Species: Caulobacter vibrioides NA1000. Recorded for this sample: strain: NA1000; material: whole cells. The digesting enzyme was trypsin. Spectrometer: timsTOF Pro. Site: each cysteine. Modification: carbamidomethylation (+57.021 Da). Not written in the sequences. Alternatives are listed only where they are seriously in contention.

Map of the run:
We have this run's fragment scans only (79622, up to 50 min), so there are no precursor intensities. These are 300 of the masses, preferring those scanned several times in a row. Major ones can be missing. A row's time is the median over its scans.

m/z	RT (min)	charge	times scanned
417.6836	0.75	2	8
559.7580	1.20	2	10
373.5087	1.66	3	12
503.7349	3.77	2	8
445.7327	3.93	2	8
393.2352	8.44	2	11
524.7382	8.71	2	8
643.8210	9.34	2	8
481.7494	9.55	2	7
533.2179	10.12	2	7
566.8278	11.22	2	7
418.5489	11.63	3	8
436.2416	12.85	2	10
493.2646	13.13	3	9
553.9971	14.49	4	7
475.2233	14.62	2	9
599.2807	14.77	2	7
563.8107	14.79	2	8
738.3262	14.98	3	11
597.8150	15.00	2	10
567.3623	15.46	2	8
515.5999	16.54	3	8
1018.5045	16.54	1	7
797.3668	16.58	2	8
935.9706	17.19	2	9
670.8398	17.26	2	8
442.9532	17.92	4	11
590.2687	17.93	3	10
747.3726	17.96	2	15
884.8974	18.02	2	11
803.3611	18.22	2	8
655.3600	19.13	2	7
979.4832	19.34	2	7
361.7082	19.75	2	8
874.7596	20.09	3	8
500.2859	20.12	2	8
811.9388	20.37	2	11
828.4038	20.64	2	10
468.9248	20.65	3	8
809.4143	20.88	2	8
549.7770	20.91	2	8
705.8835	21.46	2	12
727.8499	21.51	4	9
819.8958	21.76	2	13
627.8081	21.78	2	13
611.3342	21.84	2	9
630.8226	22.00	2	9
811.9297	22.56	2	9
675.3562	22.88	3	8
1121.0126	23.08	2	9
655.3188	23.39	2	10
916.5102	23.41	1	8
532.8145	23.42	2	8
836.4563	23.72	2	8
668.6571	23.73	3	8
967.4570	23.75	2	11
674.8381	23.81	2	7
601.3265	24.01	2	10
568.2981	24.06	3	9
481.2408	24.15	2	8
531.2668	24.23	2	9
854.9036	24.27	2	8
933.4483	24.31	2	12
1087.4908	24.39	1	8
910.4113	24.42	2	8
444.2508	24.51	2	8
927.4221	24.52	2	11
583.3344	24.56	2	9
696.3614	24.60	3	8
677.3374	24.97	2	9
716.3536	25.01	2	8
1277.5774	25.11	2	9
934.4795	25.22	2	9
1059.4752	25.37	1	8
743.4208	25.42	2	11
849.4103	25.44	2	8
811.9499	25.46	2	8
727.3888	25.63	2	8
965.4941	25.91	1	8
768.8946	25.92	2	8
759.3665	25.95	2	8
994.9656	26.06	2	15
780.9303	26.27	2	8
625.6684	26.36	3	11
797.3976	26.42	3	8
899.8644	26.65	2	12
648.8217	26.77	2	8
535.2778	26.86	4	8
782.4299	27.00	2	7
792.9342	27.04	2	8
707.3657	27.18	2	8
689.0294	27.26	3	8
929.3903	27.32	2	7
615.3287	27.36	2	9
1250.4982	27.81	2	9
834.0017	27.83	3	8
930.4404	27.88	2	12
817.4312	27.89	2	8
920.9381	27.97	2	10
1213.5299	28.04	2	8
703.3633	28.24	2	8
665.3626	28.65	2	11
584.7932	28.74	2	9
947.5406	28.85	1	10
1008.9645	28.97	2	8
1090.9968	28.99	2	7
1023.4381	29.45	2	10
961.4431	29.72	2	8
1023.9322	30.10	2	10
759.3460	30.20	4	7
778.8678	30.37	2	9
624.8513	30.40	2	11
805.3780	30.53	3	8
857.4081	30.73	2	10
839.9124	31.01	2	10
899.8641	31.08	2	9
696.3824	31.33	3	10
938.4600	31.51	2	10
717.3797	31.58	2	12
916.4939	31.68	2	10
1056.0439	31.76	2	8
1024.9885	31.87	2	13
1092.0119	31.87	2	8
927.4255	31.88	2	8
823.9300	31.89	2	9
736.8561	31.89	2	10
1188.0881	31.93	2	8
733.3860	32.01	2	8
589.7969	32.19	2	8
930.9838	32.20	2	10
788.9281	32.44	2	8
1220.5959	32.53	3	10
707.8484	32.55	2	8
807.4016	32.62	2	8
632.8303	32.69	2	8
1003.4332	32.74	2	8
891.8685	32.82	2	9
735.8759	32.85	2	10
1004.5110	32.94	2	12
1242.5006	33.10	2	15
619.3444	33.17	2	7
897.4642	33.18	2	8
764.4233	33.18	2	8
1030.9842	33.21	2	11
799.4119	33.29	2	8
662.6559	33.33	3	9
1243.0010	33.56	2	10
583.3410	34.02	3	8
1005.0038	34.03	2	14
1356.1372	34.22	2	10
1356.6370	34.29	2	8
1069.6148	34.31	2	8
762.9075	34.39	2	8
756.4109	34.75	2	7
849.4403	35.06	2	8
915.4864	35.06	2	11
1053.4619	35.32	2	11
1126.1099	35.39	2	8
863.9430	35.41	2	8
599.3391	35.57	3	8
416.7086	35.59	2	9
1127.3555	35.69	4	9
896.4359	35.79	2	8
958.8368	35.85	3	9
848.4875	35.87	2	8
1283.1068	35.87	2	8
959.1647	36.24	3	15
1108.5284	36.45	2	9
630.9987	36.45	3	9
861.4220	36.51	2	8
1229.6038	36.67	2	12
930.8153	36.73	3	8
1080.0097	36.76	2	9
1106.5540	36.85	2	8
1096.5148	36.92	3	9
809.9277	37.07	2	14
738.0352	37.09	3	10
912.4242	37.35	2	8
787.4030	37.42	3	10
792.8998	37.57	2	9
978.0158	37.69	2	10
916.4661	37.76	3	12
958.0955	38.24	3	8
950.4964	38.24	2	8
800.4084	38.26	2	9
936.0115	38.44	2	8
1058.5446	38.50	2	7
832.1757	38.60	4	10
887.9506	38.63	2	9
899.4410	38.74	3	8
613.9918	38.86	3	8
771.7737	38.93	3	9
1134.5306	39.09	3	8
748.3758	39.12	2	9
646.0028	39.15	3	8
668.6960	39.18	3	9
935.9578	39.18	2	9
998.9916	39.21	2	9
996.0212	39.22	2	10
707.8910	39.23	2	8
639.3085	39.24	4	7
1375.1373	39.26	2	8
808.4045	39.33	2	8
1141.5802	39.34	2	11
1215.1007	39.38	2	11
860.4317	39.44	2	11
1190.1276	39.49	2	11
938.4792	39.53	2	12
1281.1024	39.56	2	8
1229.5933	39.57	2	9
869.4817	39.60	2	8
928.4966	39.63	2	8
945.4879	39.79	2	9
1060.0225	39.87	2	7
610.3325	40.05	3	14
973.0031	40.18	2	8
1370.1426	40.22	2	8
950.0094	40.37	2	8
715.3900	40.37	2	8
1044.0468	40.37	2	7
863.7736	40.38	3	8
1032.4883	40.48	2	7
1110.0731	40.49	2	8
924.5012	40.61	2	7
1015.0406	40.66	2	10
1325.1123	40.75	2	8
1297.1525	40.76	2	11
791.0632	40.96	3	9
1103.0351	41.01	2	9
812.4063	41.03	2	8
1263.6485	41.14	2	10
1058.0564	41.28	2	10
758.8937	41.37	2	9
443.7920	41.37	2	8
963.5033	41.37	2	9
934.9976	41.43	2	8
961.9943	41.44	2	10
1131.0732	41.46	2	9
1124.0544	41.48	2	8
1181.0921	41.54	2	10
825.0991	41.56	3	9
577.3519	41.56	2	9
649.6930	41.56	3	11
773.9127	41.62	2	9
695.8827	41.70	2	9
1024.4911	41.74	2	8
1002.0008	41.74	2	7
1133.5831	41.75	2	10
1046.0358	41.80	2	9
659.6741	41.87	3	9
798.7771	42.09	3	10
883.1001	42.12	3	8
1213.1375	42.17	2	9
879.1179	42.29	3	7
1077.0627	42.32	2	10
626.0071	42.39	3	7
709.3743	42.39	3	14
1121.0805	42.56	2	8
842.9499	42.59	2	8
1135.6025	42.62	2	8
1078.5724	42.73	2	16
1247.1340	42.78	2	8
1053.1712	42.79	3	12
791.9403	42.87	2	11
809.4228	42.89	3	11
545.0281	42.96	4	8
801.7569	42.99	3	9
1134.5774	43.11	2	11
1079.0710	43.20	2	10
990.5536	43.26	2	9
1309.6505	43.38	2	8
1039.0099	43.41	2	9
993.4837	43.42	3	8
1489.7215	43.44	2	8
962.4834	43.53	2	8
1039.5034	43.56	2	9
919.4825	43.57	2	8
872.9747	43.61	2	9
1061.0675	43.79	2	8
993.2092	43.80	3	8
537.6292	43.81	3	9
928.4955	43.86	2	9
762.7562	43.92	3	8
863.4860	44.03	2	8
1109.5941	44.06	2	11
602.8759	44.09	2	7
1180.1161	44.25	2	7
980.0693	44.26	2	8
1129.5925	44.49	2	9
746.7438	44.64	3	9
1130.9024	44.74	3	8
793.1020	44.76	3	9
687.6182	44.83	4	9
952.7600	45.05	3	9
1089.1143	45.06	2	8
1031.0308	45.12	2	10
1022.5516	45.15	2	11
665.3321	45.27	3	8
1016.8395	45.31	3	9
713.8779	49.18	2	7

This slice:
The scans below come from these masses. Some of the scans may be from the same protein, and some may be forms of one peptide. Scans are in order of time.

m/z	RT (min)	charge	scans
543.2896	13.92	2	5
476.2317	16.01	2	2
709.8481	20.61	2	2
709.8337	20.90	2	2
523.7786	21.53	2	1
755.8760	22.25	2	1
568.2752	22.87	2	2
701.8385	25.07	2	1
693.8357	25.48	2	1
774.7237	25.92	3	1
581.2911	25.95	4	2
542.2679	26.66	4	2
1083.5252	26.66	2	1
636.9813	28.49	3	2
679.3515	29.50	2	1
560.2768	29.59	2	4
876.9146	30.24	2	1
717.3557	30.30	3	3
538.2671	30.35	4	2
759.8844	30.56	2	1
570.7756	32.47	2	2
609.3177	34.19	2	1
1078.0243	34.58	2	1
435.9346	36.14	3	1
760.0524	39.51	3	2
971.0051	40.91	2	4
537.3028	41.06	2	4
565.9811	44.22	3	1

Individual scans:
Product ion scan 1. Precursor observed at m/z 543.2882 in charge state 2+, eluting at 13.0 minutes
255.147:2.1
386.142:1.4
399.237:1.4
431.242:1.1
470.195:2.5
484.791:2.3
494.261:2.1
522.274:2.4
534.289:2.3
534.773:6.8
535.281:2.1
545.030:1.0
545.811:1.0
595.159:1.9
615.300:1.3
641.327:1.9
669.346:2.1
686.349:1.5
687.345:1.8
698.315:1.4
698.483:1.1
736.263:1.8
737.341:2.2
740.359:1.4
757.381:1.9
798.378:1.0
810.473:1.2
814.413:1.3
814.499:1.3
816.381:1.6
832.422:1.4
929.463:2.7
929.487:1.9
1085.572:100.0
Peak assignments:
| m/z | ion |
|---|---|
| 255.147 | y2-17 |
| 399.237 | b3 |
| 534.289 | precursor-18^2 |
| 534.773 | precursor-17^2 |
| 615.300 | b5 |
| 686.349 | b6 |
| 687.345 | y7 |
| 740.359 | b7-17 |
| 757.381 | b7 |
| 798.378 | y8-18 |
| 814.413 | b8 |
| 816.381 | y8 |
| 929.463 | y9 |
| 1085.572 | precursor |
Peptide: RIESEAAGPR
Conf.: 0.99
From: Localization factor PodJL (podJ, B8GXA0)

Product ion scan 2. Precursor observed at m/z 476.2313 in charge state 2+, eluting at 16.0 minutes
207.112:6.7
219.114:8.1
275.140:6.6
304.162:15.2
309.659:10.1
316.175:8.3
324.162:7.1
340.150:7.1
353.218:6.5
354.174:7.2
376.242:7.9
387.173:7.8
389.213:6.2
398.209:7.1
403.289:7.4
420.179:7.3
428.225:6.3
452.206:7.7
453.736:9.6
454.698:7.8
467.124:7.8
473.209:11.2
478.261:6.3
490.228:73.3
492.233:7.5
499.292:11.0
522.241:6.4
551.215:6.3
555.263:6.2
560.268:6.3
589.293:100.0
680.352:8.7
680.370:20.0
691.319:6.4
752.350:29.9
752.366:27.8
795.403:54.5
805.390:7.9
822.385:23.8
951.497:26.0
Peak assignments:
| m/z | ion |
|---|---|
| 304.162 | y2 |
| 490.228 | y4 |
| 589.293 | y5 |
| 752.350 | y6 |
| 805.390 | y7-18 |
Peptide: GAAYVGEER
Conf.: 0.99
From: PilF-related tetratricopeptide repeat protein (CCNA_02111, A0A0H3C9T5)

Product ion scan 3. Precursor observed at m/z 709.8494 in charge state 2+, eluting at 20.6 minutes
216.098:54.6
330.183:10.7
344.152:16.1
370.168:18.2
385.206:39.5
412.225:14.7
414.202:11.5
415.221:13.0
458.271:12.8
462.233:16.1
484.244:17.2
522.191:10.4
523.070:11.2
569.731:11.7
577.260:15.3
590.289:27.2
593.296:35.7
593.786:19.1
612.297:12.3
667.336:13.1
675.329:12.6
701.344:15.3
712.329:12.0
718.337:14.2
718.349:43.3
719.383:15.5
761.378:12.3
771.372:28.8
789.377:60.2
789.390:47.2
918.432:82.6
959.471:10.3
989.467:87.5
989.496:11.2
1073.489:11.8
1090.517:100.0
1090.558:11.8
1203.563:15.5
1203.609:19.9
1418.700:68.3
Peak assignments:
| m/z | ion |
|---|---|
| 216.098 | b2 |
| 344.152 | y3-17 |
| 412.225 | b4-18 |
| 415.221 | internal-LTAE |
| 462.233 | y4 |
| 484.244 | b5-17 |
| 590.289 | y5 |
| 593.296 | y11-18^2 |
| 593.786 | y11-17^2 |
| 612.297 | b6-18 |
| 701.344 | b7 |
| 718.349 | y6 |
| 771.372 | y7-18 |
| 789.390 | y7 |
| 918.432 | y8 |
| 989.467 | y9 |
| 1073.489 | y10-17 |
| 1090.517 | y10 |
| 1203.609 | y11 |
| 1418.700 | precursor |
Peptide: SQLTAEAQQTADR
Conf.: 0.99
From: Localization factor PodJL (podJ, B8GXA0)

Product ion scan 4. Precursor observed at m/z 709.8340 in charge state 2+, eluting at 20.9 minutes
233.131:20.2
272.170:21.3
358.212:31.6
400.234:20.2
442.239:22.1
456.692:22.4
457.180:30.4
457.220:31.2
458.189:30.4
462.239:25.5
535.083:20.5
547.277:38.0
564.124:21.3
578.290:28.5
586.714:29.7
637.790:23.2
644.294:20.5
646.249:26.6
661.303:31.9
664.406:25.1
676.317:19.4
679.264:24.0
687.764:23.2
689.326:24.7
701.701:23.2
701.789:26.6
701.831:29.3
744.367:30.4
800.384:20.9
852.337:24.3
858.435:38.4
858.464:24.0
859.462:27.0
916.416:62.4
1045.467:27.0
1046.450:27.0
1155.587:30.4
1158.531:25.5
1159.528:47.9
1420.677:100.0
Peak assignments:
| m/z | ion |
|---|---|
| 233.131 | a2 |
| 272.170 | y2 |
| 744.367 | y7 |
| 916.416 | y9 |
| 1045.467 | y10 |
| 1158.531 | y11 |
Peptide: M(+15.99)IIEGDGQTADPR
Conf.: 0.90
From: Localization factor PodJL (podJ, B8GXA0)

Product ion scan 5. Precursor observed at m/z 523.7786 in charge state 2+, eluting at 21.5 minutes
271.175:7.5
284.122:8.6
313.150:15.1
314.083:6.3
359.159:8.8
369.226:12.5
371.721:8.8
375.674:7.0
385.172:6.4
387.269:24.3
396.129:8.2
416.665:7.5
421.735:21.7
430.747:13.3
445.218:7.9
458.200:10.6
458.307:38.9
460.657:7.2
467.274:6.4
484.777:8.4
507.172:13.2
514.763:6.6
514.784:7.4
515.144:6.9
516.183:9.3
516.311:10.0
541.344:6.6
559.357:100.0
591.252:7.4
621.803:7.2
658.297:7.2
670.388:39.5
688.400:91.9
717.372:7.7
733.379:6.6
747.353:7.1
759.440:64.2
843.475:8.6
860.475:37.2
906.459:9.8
Peak assignments:
| m/z | ion |
|---|---|
| 271.175 | y2-17 |
| 359.159 | b4 |
| 387.269 | y3 |
| 421.735 | y8-18^2 |
| 430.747 | y8^2 |
| 458.307 | y4 |
| 514.763 | precursor-18^2 |
| 541.344 | y5-18 |
| 559.357 | y5 |
| 670.388 | y6-18 |
| 688.400 | y6 |
| 759.440 | y7 |
| 860.475 | y8 |
Peptide: GETAETAVIR
Conf.: 0.99
From: Phosphohydrolase, MutT-nudix family (CCNA_00423, A0A0H3C5V5)

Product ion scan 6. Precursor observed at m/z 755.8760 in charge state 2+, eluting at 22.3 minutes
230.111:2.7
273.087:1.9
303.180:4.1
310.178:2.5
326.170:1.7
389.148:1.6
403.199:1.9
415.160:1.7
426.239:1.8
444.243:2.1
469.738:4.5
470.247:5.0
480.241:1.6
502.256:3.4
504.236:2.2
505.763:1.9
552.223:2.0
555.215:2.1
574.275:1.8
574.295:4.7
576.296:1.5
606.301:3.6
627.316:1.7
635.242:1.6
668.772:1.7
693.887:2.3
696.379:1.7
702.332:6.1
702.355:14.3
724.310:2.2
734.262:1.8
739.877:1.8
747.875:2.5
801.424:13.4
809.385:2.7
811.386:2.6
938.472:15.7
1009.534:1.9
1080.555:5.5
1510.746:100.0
Peak assignments:
| m/z | ion |
|---|---|
| 303.180 | y2 |
| 389.148 | internal-GEMA |
| 469.738 | y8^2 |
| 574.295 | y5 |
| 606.301 | y11^2 |
| 702.355 | y6 |
| 801.424 | y7 |
| 809.385 | b8 |
| 938.472 | y8 |
| 1009.534 | y9 |
| 1080.555 | y10 |
| 1510.746 | precursor |
Peptide: LGEMAAHVQAAEQR
Conf.: 0.99
From: Localization factor PodJL (podJ, B8GXA0)

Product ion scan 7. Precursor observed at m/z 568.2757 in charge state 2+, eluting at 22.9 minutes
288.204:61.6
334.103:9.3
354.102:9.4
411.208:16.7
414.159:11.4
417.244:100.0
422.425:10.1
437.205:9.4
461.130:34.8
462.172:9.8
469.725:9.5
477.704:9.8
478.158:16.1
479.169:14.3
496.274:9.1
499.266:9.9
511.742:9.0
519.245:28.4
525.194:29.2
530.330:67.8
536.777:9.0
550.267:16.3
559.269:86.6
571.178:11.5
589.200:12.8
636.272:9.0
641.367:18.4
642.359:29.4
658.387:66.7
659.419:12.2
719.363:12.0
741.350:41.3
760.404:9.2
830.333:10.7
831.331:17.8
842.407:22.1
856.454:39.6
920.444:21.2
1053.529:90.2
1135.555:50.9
Peak assignments:
| m/z | ion |
|---|---|
| 288.204 | y2 |
| 414.159 | b4-64 |
| 417.244 | y3 |
| 461.130 | b4-17 |
| 478.158 | b4 |
| 530.330 | y4 |
| 559.269 | precursor-18^2 |
| 589.200 | b5-17 |
| 641.367 | y5-17 |
| 658.387 | y5 |
| 830.333 | b7-18 |
| 856.454 | y7-64 |
| 920.444 | y7 |
Peptide: QSDM(+15.99)QIELR
Conf.: 0.99
From: UDP-N-acetylglucosamine 4,6-dehydratase (CCNA_00233, A0A0H3C4S3)

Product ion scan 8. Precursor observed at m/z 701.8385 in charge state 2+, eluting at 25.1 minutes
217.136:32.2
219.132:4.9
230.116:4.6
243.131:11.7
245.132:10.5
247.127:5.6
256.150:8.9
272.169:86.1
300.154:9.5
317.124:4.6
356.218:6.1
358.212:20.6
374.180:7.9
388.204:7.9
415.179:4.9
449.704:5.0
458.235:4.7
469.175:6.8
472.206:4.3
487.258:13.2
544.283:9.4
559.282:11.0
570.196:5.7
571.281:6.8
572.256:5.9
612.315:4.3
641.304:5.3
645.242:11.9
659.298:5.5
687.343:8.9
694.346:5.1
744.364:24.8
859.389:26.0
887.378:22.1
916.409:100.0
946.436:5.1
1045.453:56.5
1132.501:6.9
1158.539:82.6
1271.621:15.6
Against scan 4, this peptide measures about 15.99 Da lighter. Shared peaks include that scan's y2, y7, y9, y10 and y11.
Peak assignments:
| m/z | ion |
|---|---|
| 217.136 | a2 |
| 245.132 | b2 |
| 272.169 | y2 |
| 300.154 | internal-IEG |
| 356.218 | internal-IIE |
| 358.212 | b3 |
| 415.179 | internal-IEGD |
| 449.704 | y9-18^2 |
| 458.235 | y4 |
| 487.258 | b4 |
| 544.283 | b5 |
| 559.282 | y5 |
| 659.298 | b6 |
| 687.343 | y6 |
| 744.364 | y7 |
| 859.389 | y8 |
| 916.409 | y9 |
| 1045.453 | y10 |
| 1158.539 | y11 |
| 1271.621 | y12 |
Peptide: MIIEGDGQTADPR
Conf.: 0.99
From: Localization factor PodJL (podJ, B8GXA0)

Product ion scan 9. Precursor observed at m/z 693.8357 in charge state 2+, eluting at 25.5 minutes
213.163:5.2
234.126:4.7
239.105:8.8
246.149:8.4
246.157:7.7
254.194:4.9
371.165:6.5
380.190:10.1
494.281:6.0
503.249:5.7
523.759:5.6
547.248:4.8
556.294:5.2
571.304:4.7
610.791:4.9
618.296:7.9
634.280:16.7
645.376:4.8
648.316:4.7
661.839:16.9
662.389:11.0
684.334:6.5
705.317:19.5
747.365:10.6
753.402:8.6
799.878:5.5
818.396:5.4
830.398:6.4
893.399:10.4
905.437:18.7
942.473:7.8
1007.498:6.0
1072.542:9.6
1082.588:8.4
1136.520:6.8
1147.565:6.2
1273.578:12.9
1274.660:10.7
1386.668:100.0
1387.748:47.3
Peak assignments:
| m/z | ion |
|---|---|
| 246.157 | y2 |
| 380.190 | b3 |
| 547.248 | y5 |
| 634.280 | y6 |
| 661.839 | precursor-64^2 |
| 747.365 | y7 |
| 753.402 | b6 |
| 830.398 | y8-64 |
| 1007.498 | y9 |
| 1136.520 | y10 |
| 1273.578 | y11 |
| 1386.668 | precursor |
Peptide: LHEIM(+15.99)ISADDAR
Conf.: 0.99
From: UDP-N-acetylglucosamine 4,6-dehydratase (CCNA_00233, A0A0H3C4S3)

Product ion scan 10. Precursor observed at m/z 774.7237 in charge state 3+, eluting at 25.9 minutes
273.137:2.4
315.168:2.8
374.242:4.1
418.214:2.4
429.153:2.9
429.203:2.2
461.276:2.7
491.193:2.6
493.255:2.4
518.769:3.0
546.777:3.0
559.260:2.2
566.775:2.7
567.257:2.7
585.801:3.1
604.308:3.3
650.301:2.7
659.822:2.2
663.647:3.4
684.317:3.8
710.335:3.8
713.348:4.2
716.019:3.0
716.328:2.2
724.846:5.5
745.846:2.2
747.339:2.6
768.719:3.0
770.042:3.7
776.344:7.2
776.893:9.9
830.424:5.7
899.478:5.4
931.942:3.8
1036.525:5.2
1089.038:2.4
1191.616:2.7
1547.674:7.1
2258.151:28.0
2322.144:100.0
Peak assignments:
| m/z | ion |
|---|---|
| 374.242 | y3 |
| 429.153 | b3-17 |
| 461.276 | y4 |
| 546.777 | y10^2 |
| 559.260 | b4 |
| 768.719 | precursor-18^3 |
| 830.424 | b7 |
| 1191.616 | y11 |
| 2322.144 | precursor |
Peptide: RCELTGIGPM(+15.99)VGHNVSHSNIK
Conf.: 0.90
From: Large ribosomal subunit protein bL28 (rpmB, B8H0R5)

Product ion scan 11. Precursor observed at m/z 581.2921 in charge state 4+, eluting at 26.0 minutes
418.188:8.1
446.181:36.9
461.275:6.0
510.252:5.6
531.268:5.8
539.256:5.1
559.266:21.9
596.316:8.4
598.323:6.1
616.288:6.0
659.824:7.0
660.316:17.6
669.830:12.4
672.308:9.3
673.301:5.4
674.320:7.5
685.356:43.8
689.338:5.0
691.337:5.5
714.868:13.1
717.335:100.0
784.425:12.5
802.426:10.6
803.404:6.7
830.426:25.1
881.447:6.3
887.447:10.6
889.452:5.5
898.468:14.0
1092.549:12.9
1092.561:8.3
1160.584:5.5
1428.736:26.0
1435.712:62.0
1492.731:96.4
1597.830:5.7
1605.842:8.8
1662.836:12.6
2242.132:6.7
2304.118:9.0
The same neutral mass as scan 10, in a different charge state and at about the same time. Shared peaks include that scan's b4, b7 and y4.
Peak assignments:
| m/z | ion |
|---|---|
| 418.188 | a3 |
| 446.181 | b3 |
| 461.275 | y4 |
| 531.268 | a4 |
| 559.266 | b4 |
| 596.316 | y11^2 |
| 598.323 | y5 |
| 660.316 | b5 |
| 669.830 | y12^2 |
| 685.356 | y6 |
| 689.338 | a6 |
| 717.335 | b6 |
| 784.425 | y7 |
| 802.426 | a7 |
| 803.404 | y15^2 |
| 830.426 | b7 |
| 881.447 | y8-17 |
| 887.447 | b8 |
| 898.468 | y8 |
| 1092.549 | y10 |
| 1428.736 | y14-64 |
| 1435.712 | y13 |
| 1492.731 | y14 |
| 1605.842 | y15 |
| 1662.836 | y16 |
Peptide: RCELTGIGPM(+15.99)VGHNVSHSNIK
Conf.: 0.99
From: Large ribosomal subunit protein bL28 (rpmB, B8H0R5)

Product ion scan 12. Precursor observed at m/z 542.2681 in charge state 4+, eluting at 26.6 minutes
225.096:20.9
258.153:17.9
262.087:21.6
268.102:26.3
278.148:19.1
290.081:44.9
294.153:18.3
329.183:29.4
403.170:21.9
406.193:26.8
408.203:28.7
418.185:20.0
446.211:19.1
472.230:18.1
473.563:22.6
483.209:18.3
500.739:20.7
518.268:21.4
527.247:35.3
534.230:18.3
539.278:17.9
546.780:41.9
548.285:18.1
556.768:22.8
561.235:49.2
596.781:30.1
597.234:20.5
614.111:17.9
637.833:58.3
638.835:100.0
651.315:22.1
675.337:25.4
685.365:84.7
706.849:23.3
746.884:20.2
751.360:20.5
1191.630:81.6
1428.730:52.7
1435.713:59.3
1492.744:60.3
Relative to scan 11, the neutral mass is about 156.10 Da lighter. Recurring here: scan 11's y6, y13 and y14. Shifted by that mass, divided by the ion's charge: scan 11's b3 to 290.081 (b2 here), b4 to 403.170 (b3 here), b6 to 561.235 (b5 here), y11^2 to 518.268 (y9^2 here).
Peak assignments:
| m/z | ion |
|---|---|
| 262.087 | a2 |
| 290.081 | b2 |
| 329.183 | internal-TGIG |
| 403.170 | b3 |
| 408.203 | internal-VGHN |
| 518.268 | y9^2 |
| 546.780 | y10^2 |
| 561.235 | b5 |
| 685.365 | y6 |
| 746.884 | y14^2 |
| 1191.630 | y11 |
| 1428.730 | y14-64 |
| 1435.713 | y13 |
| 1492.744 | y14 |
Peptide: CELTGIGPM(+15.99)VGHNVSHSNIK
Conf.: 0.90
From: Large ribosomal subunit protein bL28 (rpmB, B8H0R5)

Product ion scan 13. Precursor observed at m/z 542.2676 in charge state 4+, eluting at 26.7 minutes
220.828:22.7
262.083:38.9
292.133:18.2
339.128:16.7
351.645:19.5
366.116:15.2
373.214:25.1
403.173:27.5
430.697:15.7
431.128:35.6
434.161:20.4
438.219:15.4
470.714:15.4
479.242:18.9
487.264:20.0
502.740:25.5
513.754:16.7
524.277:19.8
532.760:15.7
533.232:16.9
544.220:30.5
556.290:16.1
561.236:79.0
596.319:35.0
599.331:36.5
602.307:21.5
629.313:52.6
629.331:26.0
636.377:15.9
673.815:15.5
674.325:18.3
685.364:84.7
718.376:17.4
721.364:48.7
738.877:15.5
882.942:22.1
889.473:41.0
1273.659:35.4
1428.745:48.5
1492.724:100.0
The same precursor as scan 12 and at about the same time. Shared peaks include scan 12's b3, b5, y6 and y14.
Peak assignments:
| m/z | ion |
|---|---|
| 262.083 | a2 |
| 403.173 | b3 |
| 479.242 | y13^3 |
| 561.236 | b5 |
| 596.319 | y11^2 |
| 674.325 | b6 |
| 685.364 | y6 |
| 1428.745 | y14-64 |
| 1492.724 | y14 |
Peptide: CELTGIGPM(+15.99)VGHNVSHSNIK
Conf.: 0.90
From: Large ribosomal subunit protein bL28 (rpmB, B8H0R5)

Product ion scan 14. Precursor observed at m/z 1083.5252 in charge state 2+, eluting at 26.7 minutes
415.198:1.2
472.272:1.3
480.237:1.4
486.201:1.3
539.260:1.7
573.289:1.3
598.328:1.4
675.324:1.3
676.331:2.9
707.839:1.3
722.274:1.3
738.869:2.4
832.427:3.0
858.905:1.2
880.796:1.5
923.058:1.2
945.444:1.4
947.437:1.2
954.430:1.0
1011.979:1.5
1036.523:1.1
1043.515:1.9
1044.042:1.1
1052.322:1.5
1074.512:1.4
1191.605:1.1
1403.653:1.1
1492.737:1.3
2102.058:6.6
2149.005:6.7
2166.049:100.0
Peak assignments:
| m/z | ion |
|---|---|
| 486.201 | b4-18 |
| 598.328 | y5 |
| 1074.512 | b10 |
| 1191.605 | y11 |
| 1492.737 | y14 |
| 2166.049 | precursor |
Peptide: CELTGIGPM(+15.99)VGHNVSHSNIK
Conf.: 0.60
Not ruled out: anything else [0.40]
From: Large ribosomal subunit protein bL28 (rpmB, B8H0R5), if the peptide is right

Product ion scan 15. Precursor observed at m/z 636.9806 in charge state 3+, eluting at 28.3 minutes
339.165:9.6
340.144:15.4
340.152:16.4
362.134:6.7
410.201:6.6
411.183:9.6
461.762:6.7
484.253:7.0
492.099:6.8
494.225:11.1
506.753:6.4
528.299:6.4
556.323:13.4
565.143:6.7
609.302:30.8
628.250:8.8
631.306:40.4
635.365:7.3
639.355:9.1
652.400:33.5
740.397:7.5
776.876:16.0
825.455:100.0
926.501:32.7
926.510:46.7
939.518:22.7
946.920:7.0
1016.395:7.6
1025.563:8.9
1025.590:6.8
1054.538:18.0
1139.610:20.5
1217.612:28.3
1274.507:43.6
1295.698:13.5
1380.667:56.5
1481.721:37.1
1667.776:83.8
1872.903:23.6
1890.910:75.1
Peak assignments:
| m/z | ion |
|---|---|
| 339.165 | b3-18 |
| 340.152 | b3-17 |
| 410.201 | b4-18 |
| 411.183 | b4-17 |
| 609.302 | y10^2 |
| 631.306 | precursor-17^3 |
| 635.365 | y5-17 |
| 652.400 | y5 |
| 776.876 | y13^2 |
| 939.518 | y8 |
| 1054.538 | y9 |
| 1217.612 | y10 |
| 1380.667 | y11 |
| 1481.721 | y12 |
| 1667.776 | y14 |
Peptide: QLDATYYDTADHALRR
Conf.: 0.99
From: Triphosphate tunnel metalloenzyme family protein (CCNA_03637, A0A0H3CDM4)

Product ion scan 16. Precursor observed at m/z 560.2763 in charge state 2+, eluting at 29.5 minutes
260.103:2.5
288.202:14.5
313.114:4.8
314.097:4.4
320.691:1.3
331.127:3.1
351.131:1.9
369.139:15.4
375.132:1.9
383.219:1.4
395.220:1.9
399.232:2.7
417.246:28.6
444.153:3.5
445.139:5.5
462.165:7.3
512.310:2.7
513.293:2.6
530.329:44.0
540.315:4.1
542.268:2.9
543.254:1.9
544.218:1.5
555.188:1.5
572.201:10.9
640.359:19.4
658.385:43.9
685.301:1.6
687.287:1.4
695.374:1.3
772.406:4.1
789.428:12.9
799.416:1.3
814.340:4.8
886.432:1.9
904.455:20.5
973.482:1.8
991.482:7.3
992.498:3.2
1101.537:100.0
Against scan 7, the neutral mass is about 16.00 Da lighter. Shared peaks include that scan's y2, y3, y4 and y5. Shifted by that mass: scan 7's b4 to 462.165, y7 to 904.455.
Peak assignments:
| m/z | ion |
|---|---|
| 288.202 | y2 |
| 313.114 | b3-18 |
| 314.097 | b3-17 |
| 320.691 | y5-18^2 |
| 331.127 | b3 |
| 375.132 | internal-DMQ |
| 395.220 | y6^2 |
| 399.232 | y3-18 |
| 417.246 | y3 |
| 444.153 | b4-18 |
| 445.139 | b4-17 |
| 462.165 | b4 |
| 530.329 | y4 |
| 658.385 | y5 |
| 685.301 | b6-18 |
| 772.406 | y6-17 |
| 789.428 | y6 |
| 814.340 | b7-18 |
| 904.455 | y7 |
| 973.482 | y8-18 |
| 991.482 | y8 |
Peptide: QSDMQIELR
Conf.: 0.99
From: UDP-N-acetylglucosamine 4,6-dehydratase (CCNA_00233, A0A0H3C4S3)

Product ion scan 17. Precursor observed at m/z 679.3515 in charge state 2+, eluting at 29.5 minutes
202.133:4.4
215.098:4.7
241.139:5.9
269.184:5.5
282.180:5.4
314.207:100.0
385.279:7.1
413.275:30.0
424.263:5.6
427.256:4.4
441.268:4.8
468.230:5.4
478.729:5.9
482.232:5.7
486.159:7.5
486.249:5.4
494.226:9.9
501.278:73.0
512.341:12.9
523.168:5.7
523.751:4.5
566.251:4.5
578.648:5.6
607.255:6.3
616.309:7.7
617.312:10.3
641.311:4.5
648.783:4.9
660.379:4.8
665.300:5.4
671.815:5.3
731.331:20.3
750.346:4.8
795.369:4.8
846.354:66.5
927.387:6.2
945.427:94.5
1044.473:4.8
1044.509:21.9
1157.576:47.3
Peak assignments:
| m/z | ion |
|---|---|
| 314.207 | b3 |
| 385.279 | a4 |
| 413.275 | b4 |
| 427.256 | internal-LVVD |
| 501.278 | y4 |
| 512.341 | b5 |
| 616.309 | y5 |
| 731.331 | y6 |
| 846.354 | y7 |
| 945.427 | y8 |
| 1157.576 | y10 |
Peptide: TVLVVDDDPTQR
Conf.: 0.99
From: DNA-binding transcriptional regulator NtrC (tacA, A0A0H3CC96)

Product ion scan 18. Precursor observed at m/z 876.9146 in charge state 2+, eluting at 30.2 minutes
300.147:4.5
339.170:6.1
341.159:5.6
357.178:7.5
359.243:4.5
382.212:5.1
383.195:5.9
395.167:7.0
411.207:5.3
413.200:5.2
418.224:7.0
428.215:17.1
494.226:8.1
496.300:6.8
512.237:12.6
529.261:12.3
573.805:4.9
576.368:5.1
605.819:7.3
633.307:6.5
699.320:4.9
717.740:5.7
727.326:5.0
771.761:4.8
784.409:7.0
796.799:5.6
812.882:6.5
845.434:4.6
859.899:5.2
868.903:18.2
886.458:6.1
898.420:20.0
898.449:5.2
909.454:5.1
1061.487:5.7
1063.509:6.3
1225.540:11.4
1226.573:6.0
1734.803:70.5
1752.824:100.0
Against scan 15, the neutral mass is about 156.11 Da lighter. Moved by the same mass: scan 15's y5 to 496.300 (y4 here), y9 to 898.449 (y8 here), y10 to 1061.487 (y9 here).
Peak assignments:
| m/z | ion |
|---|---|
| 339.170 | b3-18 |
| 357.178 | b3 |
| 359.243 | y3 |
| 428.215 | b4 |
| 496.300 | y4 |
| 512.237 | b5-17 |
| 529.261 | b5 |
| 812.882 | y14^2 |
| 898.449 | y8 |
| 1061.487 | y9 |
| 1752.824 | precursor |
Peptide: QLDATYYDTADHALR
Conf.: 0.99
From: Triphosphate tunnel metalloenzyme family protein (CCNA_03637, A0A0H3CDM4)

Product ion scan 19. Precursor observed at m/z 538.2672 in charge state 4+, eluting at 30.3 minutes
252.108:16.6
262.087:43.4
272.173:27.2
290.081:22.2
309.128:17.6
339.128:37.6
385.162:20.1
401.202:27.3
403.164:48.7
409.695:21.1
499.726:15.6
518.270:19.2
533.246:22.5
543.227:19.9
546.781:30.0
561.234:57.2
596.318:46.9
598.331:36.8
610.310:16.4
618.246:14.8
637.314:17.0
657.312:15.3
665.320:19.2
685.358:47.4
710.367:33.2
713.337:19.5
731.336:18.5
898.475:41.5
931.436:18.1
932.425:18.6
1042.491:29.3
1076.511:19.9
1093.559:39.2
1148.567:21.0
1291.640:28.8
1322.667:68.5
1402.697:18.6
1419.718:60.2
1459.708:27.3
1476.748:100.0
Compared with scan 13, this peptide measures about 16.00 Da lighter. Recurring here: scan 13's b3, b5, y6 and y11^2. Shifted by that mass: scan 13's y14 to 1476.748.
Peak assignments:
| m/z | ion |
|---|---|
| 252.108 | internal-HN |
| 262.087 | a2 |
| 290.081 | b2 |
| 309.128 | internal-GHN |
| 401.202 | internal-ELTG |
| 403.164 | b3 |
| 518.270 | y9^2 |
| 543.227 | b5-18 |
| 546.781 | y10^2 |
| 561.234 | b5 |
| 596.318 | y11^2 |
| 598.331 | y5 |
| 685.358 | y6 |
| 710.367 | y13^2 |
| 713.337 | b7-18 |
| 731.336 | b7 |
| 898.475 | y8 |
| 1322.667 | y12 |
| 1402.697 | y13-17 |
| 1419.718 | y13 |
| 1459.708 | y14-17 |
| 1476.748 | y14 |
Peptide: CELTGIGPMVGHNVSHSNIK
Conf.: 0.99
From: Large ribosomal subunit protein bL28 (rpmB, B8H0R5)

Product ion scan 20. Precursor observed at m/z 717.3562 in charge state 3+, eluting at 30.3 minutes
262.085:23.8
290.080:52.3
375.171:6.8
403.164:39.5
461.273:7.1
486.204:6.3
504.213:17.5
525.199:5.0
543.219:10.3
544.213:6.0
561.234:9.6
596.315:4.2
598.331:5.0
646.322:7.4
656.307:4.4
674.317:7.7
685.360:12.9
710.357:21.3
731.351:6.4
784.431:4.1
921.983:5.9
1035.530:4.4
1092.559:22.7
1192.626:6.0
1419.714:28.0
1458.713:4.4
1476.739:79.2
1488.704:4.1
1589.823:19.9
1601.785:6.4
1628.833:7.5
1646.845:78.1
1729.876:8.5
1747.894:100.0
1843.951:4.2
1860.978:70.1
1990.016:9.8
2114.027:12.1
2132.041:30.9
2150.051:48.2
The same neutral mass as scan 19, in a different charge state and at about the same time. Shared peaks include that scan's b3, b5, y5, y6, y11^2, y13, y13^2 and y14.
Peak assignments:
| m/z | ion |
|---|---|
| 262.085 | a2 |
| 290.080 | b2 |
| 375.171 | a3 |
| 403.164 | b3 |
| 461.273 | y4 |
| 486.204 | b4-18 |
| 504.213 | b4 |
| 543.219 | b5-18 |
| 561.234 | b5 |
| 596.315 | y11^2 |
| 598.331 | y5 |
| 646.322 | a6 |
| 656.307 | b6-18 |
| 674.317 | b6 |
| 685.360 | y6 |
| 710.357 | y13^2 |
| 784.431 | y7 |
| 921.983 | y18-18^2 |
| 1035.530 | y9 |
| 1092.559 | y10 |
| 1419.714 | y13 |
| 1458.713 | y14-18 |
| 1476.739 | y14 |
| 1589.823 | y15 |
| 1628.833 | y16-18 |
| 1646.845 | y16 |
| 1729.876 | y17-18 |
| 1747.894 | y17 |
| 1843.951 | y18-17 |
| 1860.978 | y18 |
| 1990.016 | y19 |
| 2150.051 | precursor |
Peptide: CELTGIGPMVGHNVSHSNIK
Conf.: 0.99
From: Large ribosomal subunit protein bL28 (rpmB, B8H0R5)

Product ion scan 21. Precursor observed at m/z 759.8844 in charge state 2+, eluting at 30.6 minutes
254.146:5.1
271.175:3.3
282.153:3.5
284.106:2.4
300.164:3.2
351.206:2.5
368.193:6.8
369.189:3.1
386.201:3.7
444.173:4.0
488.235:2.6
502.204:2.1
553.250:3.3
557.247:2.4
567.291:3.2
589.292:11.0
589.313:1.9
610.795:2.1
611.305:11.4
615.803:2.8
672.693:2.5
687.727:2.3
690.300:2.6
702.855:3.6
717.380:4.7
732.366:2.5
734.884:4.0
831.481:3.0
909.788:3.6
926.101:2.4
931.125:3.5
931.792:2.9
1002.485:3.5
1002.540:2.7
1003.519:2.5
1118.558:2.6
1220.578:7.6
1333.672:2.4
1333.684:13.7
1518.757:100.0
Peak assignments:
| m/z | ion |
|---|---|
| 271.175 | a3 |
| 368.193 | b4-18 |
| 386.201 | b4 |
| 557.247 | b6-17 |
| 567.291 | y10^2 |
| 589.292 | y5 |
| 610.795 | y11^2 |
| 702.855 | y13^2 |
| 717.380 | y6 |
| 1220.578 | y11 |
| 1333.672 | y12 |
| 1518.757 | precursor |
Peptide: NALSMGDLKGEVER
Conf.: 0.99
From: DNA-binding transcriptional regulator NtrC (tacA, A0A0H3CC96)

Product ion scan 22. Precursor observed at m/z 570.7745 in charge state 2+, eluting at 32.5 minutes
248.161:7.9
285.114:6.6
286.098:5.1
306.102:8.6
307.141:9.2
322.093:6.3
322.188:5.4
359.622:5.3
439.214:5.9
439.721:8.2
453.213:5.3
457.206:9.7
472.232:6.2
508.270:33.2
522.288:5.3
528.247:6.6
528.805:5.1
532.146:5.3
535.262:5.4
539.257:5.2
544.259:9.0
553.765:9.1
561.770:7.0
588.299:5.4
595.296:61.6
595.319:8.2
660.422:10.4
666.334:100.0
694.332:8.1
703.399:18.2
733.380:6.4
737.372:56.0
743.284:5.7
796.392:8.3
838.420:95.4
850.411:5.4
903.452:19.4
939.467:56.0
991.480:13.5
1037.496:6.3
Peak assignments:
| m/z | ion |
|---|---|
| 322.188 | y2 |
| 457.206 | b5-18 |
| 508.270 | y3 |
| 561.770 | precursor-18^2 |
| 595.296 | y4 |
| 666.334 | y5 |
| 737.372 | y6 |
| 838.420 | y7 |
| 939.467 | y8 |
Peptide: NSTTAASWFR
Conf.: 0.99
From: Localization factor PodJL (podJ, B8GXA0)

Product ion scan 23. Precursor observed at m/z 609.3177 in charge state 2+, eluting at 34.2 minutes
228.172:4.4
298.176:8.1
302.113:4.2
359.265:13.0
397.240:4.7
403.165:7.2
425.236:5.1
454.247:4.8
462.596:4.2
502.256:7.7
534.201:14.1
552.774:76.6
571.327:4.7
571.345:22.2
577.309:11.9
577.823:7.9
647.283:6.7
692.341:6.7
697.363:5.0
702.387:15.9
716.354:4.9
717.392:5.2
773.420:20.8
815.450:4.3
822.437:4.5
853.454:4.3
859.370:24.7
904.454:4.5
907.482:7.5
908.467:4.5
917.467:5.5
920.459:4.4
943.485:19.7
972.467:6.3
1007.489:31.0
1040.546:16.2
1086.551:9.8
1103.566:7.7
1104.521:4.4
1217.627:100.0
Peak assignments:
| m/z | ion |
|---|---|
| 228.172 | y2-18 |
| 298.176 | b3 |
| 359.265 | y3 |
| 403.165 | internal-PSM(+15.99)A |
| 425.236 | internal-PDLV |
| 534.201 | internal-PSM(+15.99)AM |
| 552.774 | y10^2 |
| 571.345 | y5 |
| 647.283 | b6 |
| 702.387 | y6 |
| 773.420 | y7 |
| 859.370 | b8 |
| 920.459 | y8 |
| 943.485 | y9-64 |
| 972.467 | b9 |
| 1007.489 | y9 |
| 1040.546 | y10-64 |
| 1217.627 | precursor |
Peptide: IPSM(+15.99)AMPDLVK
Conf.: 0.99
From: UDP-N-acetylglucosamine 4,6-dehydratase (CCNA_00233, A0A0H3C4S3)

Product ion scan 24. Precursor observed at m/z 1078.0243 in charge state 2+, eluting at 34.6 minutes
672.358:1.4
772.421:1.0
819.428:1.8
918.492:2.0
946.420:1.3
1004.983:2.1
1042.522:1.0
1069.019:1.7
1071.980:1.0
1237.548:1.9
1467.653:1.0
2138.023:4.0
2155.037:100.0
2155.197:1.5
Peak assignments:
| m/z | ion |
|---|---|
| 672.358 | b6 |
| 819.428 | b7 |
| 918.492 | b8 |
| 946.420 | y8 |
| 1004.983 | b18^2 |
| 1069.019 | precursor-18^2 |
| 1237.548 | y11 |
| 2155.037 | precursor |
Peptide: DLSKVEFVGAYPSYDEAHK
Conf.: 0.90
From: Inositol monophosphatase (CCNA_00309, A0A0H3C6H7)

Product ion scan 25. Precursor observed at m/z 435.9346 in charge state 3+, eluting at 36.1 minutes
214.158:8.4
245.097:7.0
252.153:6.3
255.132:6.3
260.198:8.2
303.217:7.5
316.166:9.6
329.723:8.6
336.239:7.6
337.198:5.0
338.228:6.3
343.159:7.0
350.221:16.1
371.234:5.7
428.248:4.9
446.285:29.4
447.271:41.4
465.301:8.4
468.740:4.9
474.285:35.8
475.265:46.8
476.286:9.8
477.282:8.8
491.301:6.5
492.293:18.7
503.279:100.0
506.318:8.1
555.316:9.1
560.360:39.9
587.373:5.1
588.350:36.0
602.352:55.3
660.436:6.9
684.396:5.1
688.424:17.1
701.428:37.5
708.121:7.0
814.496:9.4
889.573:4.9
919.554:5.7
Peak assignments:
| m/z | ion |
|---|---|
| 214.158 | a2 |
| 260.198 | y2 |
| 343.159 | internal-VGGE |
| 350.221 | internal-HIV |
| 371.234 | y3-18 |
| 428.248 | y4-18 |
| 474.285 | b4-18 |
| 475.265 | b4-17 |
| 476.286 | y9^2 |
| 492.293 | b4 |
| 503.279 | y5 |
| 587.373 | b5-18 |
| 588.350 | b5-17 |
| 602.352 | y6 |
| 684.396 | y7-17 |
| 701.428 | y7 |
| 814.496 | y8 |
Peptide: QLLHIVVGGELK
Conf.: 0.99
From: Inositol monophosphatase (CCNA_00309, A0A0H3C6H7)

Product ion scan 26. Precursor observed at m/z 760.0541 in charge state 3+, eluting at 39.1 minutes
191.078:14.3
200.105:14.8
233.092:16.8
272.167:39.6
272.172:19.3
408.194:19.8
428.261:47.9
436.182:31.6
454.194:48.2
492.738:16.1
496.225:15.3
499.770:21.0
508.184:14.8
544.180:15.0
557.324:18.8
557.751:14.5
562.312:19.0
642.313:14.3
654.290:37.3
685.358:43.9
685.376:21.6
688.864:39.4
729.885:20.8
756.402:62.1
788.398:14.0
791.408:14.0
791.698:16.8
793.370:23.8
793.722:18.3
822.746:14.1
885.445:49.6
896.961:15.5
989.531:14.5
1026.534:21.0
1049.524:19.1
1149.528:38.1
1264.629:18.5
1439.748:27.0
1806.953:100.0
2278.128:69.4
Peak assignments:
| m/z | ion |
|---|---|
| 272.172 | y2 |
| 428.261 | y4 |
| 454.194 | b5-18 |
| 499.770 | y9^2 |
| 685.358 | y6 |
| 756.402 | y7 |
| 788.398 | b15-18^2 |
| 885.445 | y8 |
| 1026.534 | y19^2 |
| 1149.528 | b11-18 |
| 1806.953 | y16 |
Peptide: EPSGTPFNHLSLLEAEQGVPR
Conf.: 0.90
From: Glutaminase (glsA, B8GYE8)

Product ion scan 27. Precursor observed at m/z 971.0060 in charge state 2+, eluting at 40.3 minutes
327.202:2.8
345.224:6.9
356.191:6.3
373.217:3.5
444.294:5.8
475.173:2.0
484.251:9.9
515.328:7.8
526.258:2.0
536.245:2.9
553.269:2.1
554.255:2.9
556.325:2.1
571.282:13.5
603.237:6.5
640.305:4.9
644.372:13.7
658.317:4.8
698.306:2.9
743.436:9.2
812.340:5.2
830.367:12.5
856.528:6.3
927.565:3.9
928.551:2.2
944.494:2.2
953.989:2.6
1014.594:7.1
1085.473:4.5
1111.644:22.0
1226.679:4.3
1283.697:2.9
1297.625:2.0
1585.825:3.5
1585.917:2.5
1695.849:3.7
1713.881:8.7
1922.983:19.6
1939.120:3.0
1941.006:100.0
Peak assignments:
| m/z | ion |
|---|---|
| 345.224 | y3 |
| 356.191 | b3 |
| 444.294 | y4 |
| 484.251 | b4 |
| 515.328 | y5 |
| 553.269 | b5-18 |
| 554.255 | b5-17 |
| 556.325 | y11^2 |
| 571.282 | b5 |
| 640.305 | b6-18 |
| 644.372 | y6 |
| 658.317 | b6 |
| 698.306 | b7-17 |
| 743.436 | y7 |
| 812.340 | b8-18 |
| 830.367 | b8 |
| 856.528 | y8 |
| 927.565 | y9 |
| 1014.594 | y10 |
| 1085.473 | b11 |
| 1111.644 | y11 |
| 1226.679 | y12 |
| 1283.697 | y13 |
| 1297.625 | b13 |
| 1585.825 | y16 |
| 1695.849 | b17 |
| 1713.881 | y17 |
| 1941.006 | precursor |
Peptide: LNQQSSGDPSALVEAVVAR
Conf.: 0.99
From: Localization factor PodJL (podJ, B8GXA0)

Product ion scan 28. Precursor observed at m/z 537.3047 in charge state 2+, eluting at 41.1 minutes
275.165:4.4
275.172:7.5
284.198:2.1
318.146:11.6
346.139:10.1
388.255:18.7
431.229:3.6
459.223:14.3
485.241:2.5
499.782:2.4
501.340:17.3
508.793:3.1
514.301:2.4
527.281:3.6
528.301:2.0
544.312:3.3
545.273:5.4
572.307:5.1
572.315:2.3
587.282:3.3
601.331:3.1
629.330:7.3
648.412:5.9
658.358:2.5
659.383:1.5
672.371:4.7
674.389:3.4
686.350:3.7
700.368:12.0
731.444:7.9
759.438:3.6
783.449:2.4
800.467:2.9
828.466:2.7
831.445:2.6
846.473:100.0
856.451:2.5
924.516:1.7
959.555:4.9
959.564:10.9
Peak assignments:
| m/z | ion |
|---|---|
| 275.172 | y3 |
| 284.198 | internal-LLG |
| 346.139 | internal-DT(-18.01)F |
| 388.255 | y4 |
| 459.223 | internal-LDT(-18.01)F |
| 499.782 | y10-18^2 |
| 501.340 | y5 |
| 508.793 | y10^2 |
| 528.301 | precursor-18^2 |
| 648.412 | y6 |
| 658.358 | a7 |
| 686.350 | b7 |
| 731.444 | y7 |
| 828.466 | y8-18 |
| 846.473 | y8 |
| 856.451 | b9 |
| 959.555 | y9 |
Peptide: GGLDT(-18.01)FLLGAK
Conf.: 0.85
Not ruled out: anything else [0.15]
From: Large ribosomal subunit protein bL28 (rpmB, B8H0R5)

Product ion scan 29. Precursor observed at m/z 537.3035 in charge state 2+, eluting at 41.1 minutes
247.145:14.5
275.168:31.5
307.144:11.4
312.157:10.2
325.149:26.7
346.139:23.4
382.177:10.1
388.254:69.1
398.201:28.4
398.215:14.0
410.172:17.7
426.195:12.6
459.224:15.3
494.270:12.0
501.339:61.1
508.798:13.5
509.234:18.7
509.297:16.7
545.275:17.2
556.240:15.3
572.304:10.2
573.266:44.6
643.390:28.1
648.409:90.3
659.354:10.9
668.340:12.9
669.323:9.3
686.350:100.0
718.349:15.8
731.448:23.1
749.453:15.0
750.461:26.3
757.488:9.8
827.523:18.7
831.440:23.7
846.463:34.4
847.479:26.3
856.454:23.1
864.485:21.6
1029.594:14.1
The same precursor as scan 28 and at about the same time. A modification may sit on another residue here, which would move the fragments between the two sites. Shared peaks include scan 28's b7, b9, y3, y4, y5, y6 and y8.
Peak assignments:
| m/z | ion |
|---|---|
| 275.168 | y3 |
| 312.157 | internal-LD(-18.01)T |
| 325.149 | b4 |
| 346.139 | internal-D(-18.01)TF |
| 388.254 | y4 |
| 398.201 | a5 |
| 426.195 | b5 |
| 459.224 | internal-LD(-18.01)TF |
| 501.339 | y5 |
| 573.266 | b6 |
| 648.409 | y6 |
| 668.340 | b7-18 |
| 686.350 | b7 |
| 731.448 | y7-18 |
| 749.453 | y7 |
| 846.463 | y8 |
| 856.454 | b9 |
Peptide: GGLD(-18.01)TFLLGAK
Conf.: 0.65
Not ruled out: GGLDT(-18.01)FLLGAK [0.05]; anything else [0.30]
From: Large ribosomal subunit protein bL28 (rpmB, B8H0R5), if the peptide is right

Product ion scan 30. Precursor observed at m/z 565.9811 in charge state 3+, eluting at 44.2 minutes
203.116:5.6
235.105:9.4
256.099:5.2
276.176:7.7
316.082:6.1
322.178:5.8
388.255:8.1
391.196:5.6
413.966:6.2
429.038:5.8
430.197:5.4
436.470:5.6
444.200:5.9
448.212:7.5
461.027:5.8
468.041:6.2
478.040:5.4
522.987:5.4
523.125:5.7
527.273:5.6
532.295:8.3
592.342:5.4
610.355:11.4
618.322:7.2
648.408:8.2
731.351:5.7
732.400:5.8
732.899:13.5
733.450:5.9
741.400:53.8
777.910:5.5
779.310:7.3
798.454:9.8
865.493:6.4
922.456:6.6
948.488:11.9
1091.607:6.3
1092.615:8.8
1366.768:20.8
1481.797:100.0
Peak assignments:
| m/z | ion |
|---|---|
| 388.255 | y4 |
| 391.196 | internal-DFK |
| 532.295 | y15^3 |
| 610.355 | y12^2 |
| 648.408 | y6 |
| 732.400 | y14-18^2 |
| 741.400 | y14^2 |
| 1091.607 | y11 |
| 1366.768 | y13 |
| 1481.797 | y14 |
Peptide: TLDFKGGLDTFLLGAK
Conf.: 0.90
From: Large ribosomal subunit protein bL28 (rpmB, B8H0R5)

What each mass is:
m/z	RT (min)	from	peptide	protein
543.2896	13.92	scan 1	RIESEAAGPR	podJ
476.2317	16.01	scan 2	GAAYVGEER	PilF-related tetratricopeptide repeat protein (A0A0H3C9T5)
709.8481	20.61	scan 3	SQLTAEAQQTADR	podJ
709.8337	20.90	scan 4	M(+15.99)IIEGDGQTADPR	podJ
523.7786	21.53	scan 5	GETAETAVIR	Phosphohydrolase, MutT-nudix family (A0A0H3C5V5)
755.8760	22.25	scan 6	LGEMAAHVQAAEQR	podJ
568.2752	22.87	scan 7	QSDM(+15.99)QIELR	UDP-N-acetylglucosamine 4,6-dehydratase (A0A0H3C4S3)
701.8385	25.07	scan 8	MIIEGDGQTADPR	podJ
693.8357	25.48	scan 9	LHEIM(+15.99)ISADDAR	UDP-N-acetylglucosamine 4,6-dehydratase (A0A0H3C4S3)
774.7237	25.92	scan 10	RCELTGIGPM(+15.99)VGHNVSHSNIK	rpmB
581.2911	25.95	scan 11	RCELTGIGPM(+15.99)VGHNVSHSNIK	rpmB
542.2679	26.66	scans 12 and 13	CELTGIGPM(+15.99)VGHNVSHSNIK	rpmB
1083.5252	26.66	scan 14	CELTGIGPM(+15.99)VGHNVSHSNIK (uncertain)	rpmB, if the peptide is right
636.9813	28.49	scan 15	QLDATYYDTADHALRR	Triphosphate tunnel metalloenzyme family protein (A0A0H3CDM4)
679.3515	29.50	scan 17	TVLVVDDDPTQR	tacA
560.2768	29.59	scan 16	QSDMQIELR	UDP-N-acetylglucosamine 4,6-dehydratase (A0A0H3C4S3)
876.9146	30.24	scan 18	QLDATYYDTADHALR	Triphosphate tunnel metalloenzyme family protein (A0A0H3CDM4)
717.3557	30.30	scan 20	CELTGIGPMVGHNVSHSNIK	rpmB
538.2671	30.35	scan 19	CELTGIGPMVGHNVSHSNIK	rpmB
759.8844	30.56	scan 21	NALSMGDLKGEVER	tacA
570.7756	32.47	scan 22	NSTTAASWFR	podJ
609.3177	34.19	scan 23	IPSM(+15.99)AMPDLVK	UDP-N-acetylglucosamine 4,6-dehydratase (A0A0H3C4S3)
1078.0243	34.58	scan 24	DLSKVEFVGAYPSYDEAHK	Inositol monophosphatase (A0A0H3C6H7)
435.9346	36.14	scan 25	QLLHIVVGGELK	Inositol monophosphatase (A0A0H3C6H7)
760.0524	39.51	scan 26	EPSGTPFNHLSLLEAEQGVPR	glsA
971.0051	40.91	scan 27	LNQQSSGDPSALVEAVVAR	podJ
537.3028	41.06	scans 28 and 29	GGLDT(-18.01)FLLGAK	rpmB
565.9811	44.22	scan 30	TLDFKGGLDTFLLGAK	rpmB

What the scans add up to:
- Scans 1, 3, 4, 6, 8, 22 and 27: 6 peptides of Localization factor PodJL (podJ, B8GXA0). These scans cover residues 38-50, 156-165, 202-220, 303-316, 813-822 and 877-889 of its 974 residues.
- Scans 7, 9, 16 and 23: 3 peptides of UDP-N-acetylglucosamine 4,6-dehydratase (CCNA_00233, A0A0H3C4S3). These scans cover residues 52-60, 244-254 and 273-284 of its 345 residues.
- Scans 10, 11, 12, 13, 19, 20, 28 and 30: 4 peptides of Large ribosomal subunit protein bL28 (rpmB, B8H0R5). These scans cover residues 4-24 and 58-73 of its 99 residues. Scans 14 and 29 may belong here too.
- Scans 15 and 18: 2 peptides of Triphosphate tunnel metalloenzyme family protein (CCNA_03637, A0A0H3CDM4). These scans cover residues 49-64 of its 509 residues.
- Scans 17 and 21: 2 peptides of DNA-binding transcriptional regulator NtrC (tacA, A0A0H3CC96). These scans cover residues 4-15 and 117-130 of its 488 residues.
- Scans 24 and 25: 2 peptides of Inositol monophosphatase (CCNA_00309, A0A0H3C6H7). These scans cover residues 8-19 and 28-46 of its 77 residues.